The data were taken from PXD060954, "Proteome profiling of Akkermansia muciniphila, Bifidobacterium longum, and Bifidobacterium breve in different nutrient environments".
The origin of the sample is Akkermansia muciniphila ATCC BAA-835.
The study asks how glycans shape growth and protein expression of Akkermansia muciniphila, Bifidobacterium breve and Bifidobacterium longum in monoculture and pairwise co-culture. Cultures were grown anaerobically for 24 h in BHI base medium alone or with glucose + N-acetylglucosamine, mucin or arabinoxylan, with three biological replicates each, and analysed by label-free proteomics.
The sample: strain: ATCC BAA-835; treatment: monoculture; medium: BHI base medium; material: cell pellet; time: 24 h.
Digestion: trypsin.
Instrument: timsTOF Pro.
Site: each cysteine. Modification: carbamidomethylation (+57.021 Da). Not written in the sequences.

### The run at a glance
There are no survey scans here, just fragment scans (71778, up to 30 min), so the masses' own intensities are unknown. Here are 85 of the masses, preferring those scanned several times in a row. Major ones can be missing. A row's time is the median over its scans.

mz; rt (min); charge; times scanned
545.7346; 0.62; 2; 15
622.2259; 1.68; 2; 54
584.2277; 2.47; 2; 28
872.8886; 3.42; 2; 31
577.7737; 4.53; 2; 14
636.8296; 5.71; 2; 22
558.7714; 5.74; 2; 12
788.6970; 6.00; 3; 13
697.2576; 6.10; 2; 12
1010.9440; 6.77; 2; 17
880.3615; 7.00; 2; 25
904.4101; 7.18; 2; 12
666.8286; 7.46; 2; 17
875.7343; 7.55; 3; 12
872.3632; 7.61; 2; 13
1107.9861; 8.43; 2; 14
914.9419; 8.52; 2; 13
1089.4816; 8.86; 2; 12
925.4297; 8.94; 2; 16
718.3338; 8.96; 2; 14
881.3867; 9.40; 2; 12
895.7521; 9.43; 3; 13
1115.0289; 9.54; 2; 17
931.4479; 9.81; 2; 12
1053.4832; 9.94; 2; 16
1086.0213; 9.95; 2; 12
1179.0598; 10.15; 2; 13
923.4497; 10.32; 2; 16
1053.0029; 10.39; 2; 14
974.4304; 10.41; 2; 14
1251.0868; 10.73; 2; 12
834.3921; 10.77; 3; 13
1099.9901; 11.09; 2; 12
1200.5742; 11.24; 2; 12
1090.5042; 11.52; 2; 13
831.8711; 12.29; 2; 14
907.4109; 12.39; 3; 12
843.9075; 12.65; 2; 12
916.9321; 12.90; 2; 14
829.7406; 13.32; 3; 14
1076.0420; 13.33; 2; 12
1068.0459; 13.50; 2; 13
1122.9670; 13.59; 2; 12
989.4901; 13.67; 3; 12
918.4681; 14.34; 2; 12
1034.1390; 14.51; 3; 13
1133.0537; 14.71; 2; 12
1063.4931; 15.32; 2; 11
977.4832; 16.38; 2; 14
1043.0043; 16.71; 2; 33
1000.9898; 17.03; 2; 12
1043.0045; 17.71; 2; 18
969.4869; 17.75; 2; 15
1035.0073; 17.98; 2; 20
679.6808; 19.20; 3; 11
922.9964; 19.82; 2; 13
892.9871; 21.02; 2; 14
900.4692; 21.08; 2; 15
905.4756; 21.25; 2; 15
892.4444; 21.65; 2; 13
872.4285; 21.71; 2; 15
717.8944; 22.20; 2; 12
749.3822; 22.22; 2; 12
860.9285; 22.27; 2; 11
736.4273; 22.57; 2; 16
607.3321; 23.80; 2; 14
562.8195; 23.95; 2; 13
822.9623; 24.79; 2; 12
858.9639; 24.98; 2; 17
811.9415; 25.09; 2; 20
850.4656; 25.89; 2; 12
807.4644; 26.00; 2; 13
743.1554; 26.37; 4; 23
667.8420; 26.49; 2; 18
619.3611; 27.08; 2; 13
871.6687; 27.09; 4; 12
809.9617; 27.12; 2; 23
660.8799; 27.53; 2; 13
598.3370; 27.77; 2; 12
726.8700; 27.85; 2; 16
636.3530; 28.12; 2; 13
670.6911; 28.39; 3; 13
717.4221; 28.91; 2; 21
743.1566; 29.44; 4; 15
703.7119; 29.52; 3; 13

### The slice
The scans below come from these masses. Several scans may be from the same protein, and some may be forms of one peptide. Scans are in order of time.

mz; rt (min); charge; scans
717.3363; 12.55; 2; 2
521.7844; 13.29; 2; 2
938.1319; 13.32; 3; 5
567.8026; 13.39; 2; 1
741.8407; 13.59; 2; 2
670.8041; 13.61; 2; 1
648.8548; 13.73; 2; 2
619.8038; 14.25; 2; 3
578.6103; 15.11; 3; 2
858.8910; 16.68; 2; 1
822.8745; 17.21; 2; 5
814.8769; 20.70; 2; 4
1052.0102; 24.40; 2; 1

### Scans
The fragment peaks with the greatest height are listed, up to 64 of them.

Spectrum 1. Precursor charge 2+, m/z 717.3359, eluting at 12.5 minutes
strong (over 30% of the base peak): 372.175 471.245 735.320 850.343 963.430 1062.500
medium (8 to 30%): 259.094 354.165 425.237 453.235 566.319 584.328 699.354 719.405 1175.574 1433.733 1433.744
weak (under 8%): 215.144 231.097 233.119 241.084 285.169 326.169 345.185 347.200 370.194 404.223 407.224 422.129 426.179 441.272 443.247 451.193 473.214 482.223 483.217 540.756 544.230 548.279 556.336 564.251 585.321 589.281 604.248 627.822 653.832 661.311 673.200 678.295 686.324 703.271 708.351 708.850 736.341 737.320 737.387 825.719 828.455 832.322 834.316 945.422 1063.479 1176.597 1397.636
Top hit: EELVIDGNCTQR (prob. 0.99)
What each peak is: 404.223: y3; 564.251: y4; 678.295: y5; 735.320: y6; 850.343: y7; 963.430: y8; 482.223: y8++; 1062.500: y9; 1175.574: y10; 259.094: b2; 372.175: b3; 471.245: b4; 584.328: b5; 699.354: b6; 285.169: y2-H2O; 832.322: y7-H2O; 945.422: y8-H2O; 473.214: y8-H2O++; 241.084: b2-H2O; 354.165: b3-H2O; 453.235: b4-H2O; 566.319: b5-H2O; 231.097: a2; 443.247: a4; 556.336: a5; 441.272: int. LVID

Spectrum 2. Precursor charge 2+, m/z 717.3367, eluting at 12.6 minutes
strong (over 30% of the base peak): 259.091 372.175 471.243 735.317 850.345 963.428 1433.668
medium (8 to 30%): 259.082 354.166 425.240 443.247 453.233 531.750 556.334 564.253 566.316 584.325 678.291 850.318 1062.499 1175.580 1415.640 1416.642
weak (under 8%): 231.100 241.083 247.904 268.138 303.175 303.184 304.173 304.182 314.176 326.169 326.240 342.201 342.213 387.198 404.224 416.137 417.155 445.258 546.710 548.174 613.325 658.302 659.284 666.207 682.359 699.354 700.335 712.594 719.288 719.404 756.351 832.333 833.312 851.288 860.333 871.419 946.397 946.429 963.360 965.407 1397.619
Same precursor as scan 1 and at about the same time. Recurring here: scan 1's y3, y4, y5, y6, y7, y8, y9 and y10.
Top hit: EELVIDGNCTQR (prob. 0.99)
What each peak is: 303.175: y2; 404.224: y3; 564.253: y4; 678.291: y5; 735.317: y6; 850.345: y7; 963.428: y8; 1062.499: y9; 531.750: y9++; 1175.580: y10; 259.091: b2; 372.175: b3; 471.243: b4; 584.325: b5; 699.354: b6; 387.198: y3-NH3; 832.333: y7-H2O; 833.312: y7-NH3; 946.397: y8-NH3; 241.083: b2-H2O; 354.166: b3-H2O; 453.233: b4-H2O; 566.316: b5-H2O; 231.100: a2; 443.247: a4; 556.334: a5; 1433.668: precursor; 326.240: int. LVI; 342.201: int. ELV

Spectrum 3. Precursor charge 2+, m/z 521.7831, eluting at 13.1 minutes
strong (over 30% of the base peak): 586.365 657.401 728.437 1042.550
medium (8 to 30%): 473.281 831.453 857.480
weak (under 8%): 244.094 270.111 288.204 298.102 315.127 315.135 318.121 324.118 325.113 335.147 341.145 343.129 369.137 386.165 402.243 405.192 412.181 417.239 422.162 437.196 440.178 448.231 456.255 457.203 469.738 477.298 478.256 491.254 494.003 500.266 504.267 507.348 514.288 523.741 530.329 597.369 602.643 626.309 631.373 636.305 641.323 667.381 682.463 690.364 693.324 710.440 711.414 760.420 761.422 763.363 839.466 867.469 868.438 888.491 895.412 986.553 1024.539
Top hit: ANEAALANLR (prob. 0.99)
What each peak is: 288.204: y2; 402.243: y3; 473.281: y4; 586.365: y5; 657.401: y6; 728.437: y7; 857.480: y8; 315.127: b3; 386.165: b4; 457.203: b5; 641.323: b7; 456.255: y4-NH3; 711.414: y7-NH3; 839.466: y8-H2O; 298.102: b3-NH3; 369.137: b4-NH3; 440.178: b5-NH3; 244.094: int. NE

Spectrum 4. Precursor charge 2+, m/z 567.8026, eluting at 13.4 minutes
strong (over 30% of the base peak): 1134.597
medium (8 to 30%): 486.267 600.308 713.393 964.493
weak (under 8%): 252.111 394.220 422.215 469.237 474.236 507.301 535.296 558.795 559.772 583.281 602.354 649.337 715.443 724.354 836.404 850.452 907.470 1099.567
Top hit: GIGGHINPVDR (prob. 0.99)
What each peak is: 486.267: y4; 600.308: y5; 713.393: y6; 850.452: y7; 907.470: y8; 964.493: y9; 422.215: b5; 535.296: b6; 649.337: b7; 469.237: y4-NH3; 583.281: y5-NH3; 474.236: y9-NH3++; 394.220: a5; 507.301: a6; 558.795: precursor-H2O++; 1134.597: precursor; 252.111: int. GGH

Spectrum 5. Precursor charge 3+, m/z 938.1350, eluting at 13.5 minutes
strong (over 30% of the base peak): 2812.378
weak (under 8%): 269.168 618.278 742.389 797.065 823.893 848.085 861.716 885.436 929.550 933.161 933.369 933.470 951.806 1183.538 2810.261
Top hit: no reliable match

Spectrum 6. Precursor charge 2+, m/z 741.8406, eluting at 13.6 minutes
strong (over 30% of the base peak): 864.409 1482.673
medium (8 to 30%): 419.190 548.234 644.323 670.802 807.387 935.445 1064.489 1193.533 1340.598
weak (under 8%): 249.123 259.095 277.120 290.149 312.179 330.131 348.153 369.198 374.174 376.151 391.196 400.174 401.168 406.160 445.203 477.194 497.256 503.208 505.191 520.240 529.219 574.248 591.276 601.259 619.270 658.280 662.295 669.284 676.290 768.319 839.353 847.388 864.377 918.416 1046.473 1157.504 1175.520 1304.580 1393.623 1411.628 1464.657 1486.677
Top hit: AAFEEAGYFQGHR (prob. 0.99)
What each peak is: 312.179: y2; 369.198: y3; 497.256: y4; 644.323: y5; 807.387: y6; 864.409: y7; 935.445: y8; 1064.489: y9; 1193.533: y10; 1340.598: y11; 670.802: y11++; 1411.628: y12; 290.149: b3; 419.190: b4; 548.234: b5; 619.270: b6; 676.290: b7; 839.353: b8; 847.388: y7-NH3; 918.416: y8-NH3; 1046.473: y9-H2O; 1175.520: y10-H2O; 662.295: y11-NH3++; 1393.623: y12-H2O; 601.259: b6-H2O; 658.280: b7-H2O; 391.196: a4; 520.240: a5; 591.276: a6; 1482.673: precursor; 249.123: int. FE-CO; 277.120: int. FE; 330.131: int. EEA; 348.153: int. AFE; 406.160: int. FEE; 477.194: int. AFEE

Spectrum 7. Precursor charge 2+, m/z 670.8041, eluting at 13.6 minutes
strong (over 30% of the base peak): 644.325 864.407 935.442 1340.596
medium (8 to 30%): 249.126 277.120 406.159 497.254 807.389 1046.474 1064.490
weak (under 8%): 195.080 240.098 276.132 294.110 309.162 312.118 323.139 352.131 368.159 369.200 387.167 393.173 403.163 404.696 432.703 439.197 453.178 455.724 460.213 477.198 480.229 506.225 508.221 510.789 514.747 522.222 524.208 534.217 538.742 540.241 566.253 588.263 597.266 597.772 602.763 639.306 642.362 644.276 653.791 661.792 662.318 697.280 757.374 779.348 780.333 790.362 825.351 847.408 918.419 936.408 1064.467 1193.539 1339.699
Against scan 6, this peptide measures about 142.07 Da lighter. The peaks in common include scan 6's y3, y4, y5, y6, y7, y8, y9 and y10. Moved by the same mass: scan 6's b4 to 277.120 (b2 here), b5 to 406.159 (b3 here), b6 to 477.198 (b4 here), b7 to 534.217 (b5 here), b8 to 697.280 (b6 here).
Top hit: FEEAGYFQGHR (prob. 0.99)
What each peak is: 369.200: y3; 497.254: y4; 644.325: y5; 807.389: y6; 864.407: y7; 432.703: y7++; 935.442: y8; 1064.490: y9; 1193.539: y10; 597.266: y10++; 277.120: b2; 406.159: b3; 477.198: b4; 534.217: b5; 697.280: b6; 480.229: y4-NH3; 790.362: y6-NH3; 918.419: y8-NH3; 1046.474: y9-H2O; 588.263: y10-H2O++; 249.126: a2; 506.225: a5; 661.792: precursor-H2O++; 1340.596: precursor; 276.132: int. FQ; 368.159: int. GYF; 439.197: int. YFQ; 597.772: y10++ M+1

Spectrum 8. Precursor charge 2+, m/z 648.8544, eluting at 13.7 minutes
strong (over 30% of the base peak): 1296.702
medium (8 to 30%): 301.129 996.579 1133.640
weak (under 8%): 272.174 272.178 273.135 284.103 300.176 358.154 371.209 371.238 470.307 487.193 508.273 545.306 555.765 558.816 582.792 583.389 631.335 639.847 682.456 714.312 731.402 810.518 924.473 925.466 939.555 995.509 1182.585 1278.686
Top hit: YHGEQVLVVPR (prob. 0.99)
What each peak is: 272.174: y2; 371.238: y3; 470.307: y4; 583.389: y5; 682.456: y6; 810.518: y7; 939.555: y8; 996.579: y9; 1133.640: y10; 301.129: b2; 358.154: b3; 487.193: b4; 714.312: b6; 558.816: y10-NH3++; 273.135: a2; 639.847: precursor-H2O++; 1296.702: precursor

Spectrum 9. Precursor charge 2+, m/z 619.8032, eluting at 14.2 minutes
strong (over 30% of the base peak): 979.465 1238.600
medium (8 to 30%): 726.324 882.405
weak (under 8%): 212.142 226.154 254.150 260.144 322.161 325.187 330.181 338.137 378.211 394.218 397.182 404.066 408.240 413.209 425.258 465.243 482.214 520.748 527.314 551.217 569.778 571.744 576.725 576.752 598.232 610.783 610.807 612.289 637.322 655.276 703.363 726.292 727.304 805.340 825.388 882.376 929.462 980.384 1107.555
Top hit: MKPGVASFMDR (prob. 0.99)
What each peak is: 655.276: y5; 726.324: y6; 825.388: y7; 882.405: y8; 979.465: y9; 1107.555: y10; 260.144: b2; 551.217: y4-NH3; 397.182: b4-NH3; 610.807: precursor-H2O++; 1238.600: precursor; 226.154: int. KP; 254.150: int. PGV; 325.187: int. PGVA

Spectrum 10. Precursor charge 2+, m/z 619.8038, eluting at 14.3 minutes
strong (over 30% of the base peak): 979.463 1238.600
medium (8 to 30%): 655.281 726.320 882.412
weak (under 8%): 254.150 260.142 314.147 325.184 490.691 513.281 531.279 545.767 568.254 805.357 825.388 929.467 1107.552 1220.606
The same precursor as scan 9 and at about the same time. Recurring here: that scan's b2, y5, y6, y7, y8, y9 and y10.
Top hit: MKPGVASFMDR (prob. 0.99)
What each peak is: 568.254: y4; 655.281: y5; 726.320: y6; 825.388: y7; 882.412: y8; 979.463: y9; 1107.552: y10; 260.142: b2; 513.281: b5; 545.767: y10-NH3++; 1238.600: precursor; 254.150: int. PGV; 325.184: int. PGVA

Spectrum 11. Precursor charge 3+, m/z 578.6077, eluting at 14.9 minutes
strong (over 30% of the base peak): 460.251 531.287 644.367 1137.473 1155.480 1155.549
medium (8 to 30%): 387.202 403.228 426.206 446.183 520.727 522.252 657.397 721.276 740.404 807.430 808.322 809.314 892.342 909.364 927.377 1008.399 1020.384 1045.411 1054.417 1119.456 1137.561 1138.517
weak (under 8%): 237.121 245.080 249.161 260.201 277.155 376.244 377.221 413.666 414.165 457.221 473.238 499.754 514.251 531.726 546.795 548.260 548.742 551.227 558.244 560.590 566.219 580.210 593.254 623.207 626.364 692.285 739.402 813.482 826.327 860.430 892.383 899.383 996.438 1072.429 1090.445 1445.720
Top hit: QSGHDDVSTYLAGVER (prob. 0.90)
What each peak is: 403.228: y3; 460.251: y4; 531.287: y5; 644.367: y6; 807.430: y7; 826.327: b8; 413.666: b8++; 927.377: b9; 1090.445: b10; 626.364: y6-H2O; 623.207: b6-NH3; 721.276: b7-H2O; 808.322: b8-H2O; 809.314: b8-NH3; 909.364: b9-H2O; 1072.429: b10-H2O; 593.254: b11-H2O++; 899.383: a9

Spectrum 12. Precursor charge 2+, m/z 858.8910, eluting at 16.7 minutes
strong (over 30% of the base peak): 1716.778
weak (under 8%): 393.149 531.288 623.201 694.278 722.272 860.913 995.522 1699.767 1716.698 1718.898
Top hit: (pyro)-QSGHDDVSTYLAGVER (prob. 0.90)
What each peak is: 531.288: y5; 995.522: y9; 393.149: b4; 623.201: b6; 722.272: b7; 694.278: a7; 1716.778: precursor

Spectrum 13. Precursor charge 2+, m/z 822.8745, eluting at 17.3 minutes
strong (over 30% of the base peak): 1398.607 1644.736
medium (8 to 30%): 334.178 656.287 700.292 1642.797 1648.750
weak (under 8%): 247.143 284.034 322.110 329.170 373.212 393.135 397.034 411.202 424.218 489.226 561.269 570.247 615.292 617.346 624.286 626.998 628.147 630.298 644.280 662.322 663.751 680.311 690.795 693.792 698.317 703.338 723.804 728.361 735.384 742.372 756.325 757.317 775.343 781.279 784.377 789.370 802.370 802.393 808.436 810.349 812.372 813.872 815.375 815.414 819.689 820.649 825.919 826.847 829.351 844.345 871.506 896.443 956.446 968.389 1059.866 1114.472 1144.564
Top hit: FVSPEELSGEM(ox)FEK (prob. 0.90)
What each peak is: 756.325: y6; 956.446: y8; 656.287: y11++; 1398.607: y12; 247.143: b2; 334.178: b3; 802.393: b7; 690.795: y12-H2O++; 784.377: b7-H2O; 813.872: precursor-H2O++; 1644.736: precursor

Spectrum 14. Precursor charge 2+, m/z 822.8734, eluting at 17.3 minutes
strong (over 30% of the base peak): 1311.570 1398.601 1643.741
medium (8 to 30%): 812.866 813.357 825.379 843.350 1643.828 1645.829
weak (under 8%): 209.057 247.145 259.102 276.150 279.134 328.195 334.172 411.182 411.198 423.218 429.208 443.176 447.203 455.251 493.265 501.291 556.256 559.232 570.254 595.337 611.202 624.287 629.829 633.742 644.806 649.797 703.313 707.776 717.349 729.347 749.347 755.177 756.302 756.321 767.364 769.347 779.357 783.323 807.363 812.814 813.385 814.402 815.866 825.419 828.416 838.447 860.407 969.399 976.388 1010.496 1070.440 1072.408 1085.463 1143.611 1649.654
The same precursor as scan 13 and at about the same time. Shared peaks include that scan's b2, b3, y6 and y12.
Top hit: FVSPEELSGEM(ox)FEK (prob. 0.99)
What each peak is: 276.150: y2; 423.218: y3; 570.254: y4; 756.321: y6; 843.350: y7; 1085.463: y9; 1311.570: y11; 1398.601: y12; 749.347: y13++; 247.145: b2; 334.172: b3; 779.357: y7-CH4SO; 443.176: int. SPEE; 556.256: int. PEELS

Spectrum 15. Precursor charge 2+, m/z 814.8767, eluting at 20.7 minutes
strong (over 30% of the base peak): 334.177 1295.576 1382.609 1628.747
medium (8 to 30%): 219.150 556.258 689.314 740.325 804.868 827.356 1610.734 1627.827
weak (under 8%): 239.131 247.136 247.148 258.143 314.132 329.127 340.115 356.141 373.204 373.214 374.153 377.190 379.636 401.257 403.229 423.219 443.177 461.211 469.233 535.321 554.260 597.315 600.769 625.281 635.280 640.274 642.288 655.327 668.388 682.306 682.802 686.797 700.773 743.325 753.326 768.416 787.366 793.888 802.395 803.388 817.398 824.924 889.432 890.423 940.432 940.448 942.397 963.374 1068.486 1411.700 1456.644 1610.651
Compared with scan 14, the neutral mass is about 15.99 Da lighter. Recurring here: scan 14's b2, b3 and y3. Moved by the same mass: that scan's y4 to 554.260, y6 to 740.325, y7 to 827.356, y11 to 1295.576, y12 to 1382.609.
Top hit: FVSPEELSGEMFEK (prob. 0.99)
What each peak is: 423.219: y3; 554.260: y4; 740.325: y6; 827.356: y7; 940.448: y8; 1295.576: y11; 1382.609: y12; 247.148: b2; 334.177: b3; 689.314: b6; 802.395: b7; 889.432: b8; 258.143: y2-H2O; 682.802: y12-H2O++; 219.150: a2; 1628.747: precursor; 314.132: int. SPE; 356.141: int. PEE; 443.177: int. SPEE; 556.258: int. PEELS

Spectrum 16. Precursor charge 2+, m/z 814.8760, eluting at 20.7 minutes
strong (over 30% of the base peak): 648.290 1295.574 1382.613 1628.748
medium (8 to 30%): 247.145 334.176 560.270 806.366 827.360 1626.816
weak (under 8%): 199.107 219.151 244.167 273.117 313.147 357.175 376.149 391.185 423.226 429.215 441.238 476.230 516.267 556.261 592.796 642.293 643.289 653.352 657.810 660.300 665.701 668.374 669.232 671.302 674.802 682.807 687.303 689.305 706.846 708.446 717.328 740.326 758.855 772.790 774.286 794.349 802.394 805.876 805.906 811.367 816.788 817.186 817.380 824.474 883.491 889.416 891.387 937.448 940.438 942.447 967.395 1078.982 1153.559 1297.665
Same precursor as scan 15 and at about the same time. Shared peaks include that scan's b7, b8, y3, y6, y7, y8, y11 and y12.
Top hit: FVSPEELSGEMFEK (prob. 0.99)
What each peak is: 423.226: y3; 740.326: y6; 827.360: y7; 940.438: y8; 1295.574: y11; 648.290: y11++; 1382.613: y12; 247.145: b2; 334.176: b3; 560.270: b5; 689.305: b6; 802.394: b7; 889.416: b8; 682.807: y12-H2O++; 671.302: b6-H2O; 219.151: a2; 805.876: precursor-H2O++; 806.366: precursor-NH3++; 1628.748: precursor; 556.261: int. PEELS

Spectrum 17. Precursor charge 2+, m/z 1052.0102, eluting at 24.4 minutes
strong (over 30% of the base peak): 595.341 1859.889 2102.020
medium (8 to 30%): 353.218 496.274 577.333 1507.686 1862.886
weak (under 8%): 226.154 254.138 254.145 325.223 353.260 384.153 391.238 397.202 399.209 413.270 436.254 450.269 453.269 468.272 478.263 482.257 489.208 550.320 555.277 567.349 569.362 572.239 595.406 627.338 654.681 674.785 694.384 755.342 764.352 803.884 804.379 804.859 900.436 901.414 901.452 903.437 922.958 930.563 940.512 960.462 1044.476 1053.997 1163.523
Top hit: not identified
Several fragments fit a peptide of similar m/z: ELPGVVPFTSDGPNDWMIK, 2+, precursor 1051.51. Ions: 391.238: y3; 496.274: b5; 595.341: b6; 903.437: y7; 940.512: b9; 960.462: y8; 1507.686: y13; 1859.889: y17

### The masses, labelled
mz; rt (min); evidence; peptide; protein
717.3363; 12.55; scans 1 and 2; EELVIDGNCTQR; Phosphoesterase (B2UP85)
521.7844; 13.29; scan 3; ANEAALANLR; Phosphoesterase (B2UP85)
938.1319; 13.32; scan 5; unknown; -
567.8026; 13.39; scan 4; GIGGHINPVDR; Phosphoesterase (B2UP85)
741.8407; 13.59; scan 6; AAFEEAGYFQGHR; Phosphoesterase (B2UP85)
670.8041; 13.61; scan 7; FEEAGYFQGHR; Phosphoesterase (B2UP85)
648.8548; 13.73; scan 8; YHGEQVLVVPR; Phosphoesterase (B2UP85)
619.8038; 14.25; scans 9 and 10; MKPGVASFMDR; Phosphoesterase (B2UP85)
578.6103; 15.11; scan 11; QSGHDDVSTYLAGVER; Phosphoesterase (B2UP85)
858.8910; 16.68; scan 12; (pyro)-QSGHDDVSTYLAGVER; Phosphoesterase (B2UP85)
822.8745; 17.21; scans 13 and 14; FVSPEELSGEM(ox)FEK; Phosphoesterase (B2UP85)
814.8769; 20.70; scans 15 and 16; FVSPEELSGEMFEK; Phosphoesterase (B2UP85)
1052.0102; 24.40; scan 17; unknown; -

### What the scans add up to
- Scans 1, 2, 3, 4, 6, 7, 8, 9, 10, 11, 12, 13, 14, 15 and 16: 9 peptides of Phosphoesterase (Amuc_2046, B2UP85). These scans cover residues 4-27, 38-48, 93-119, 123-134 and 166-189 of its 206 residues.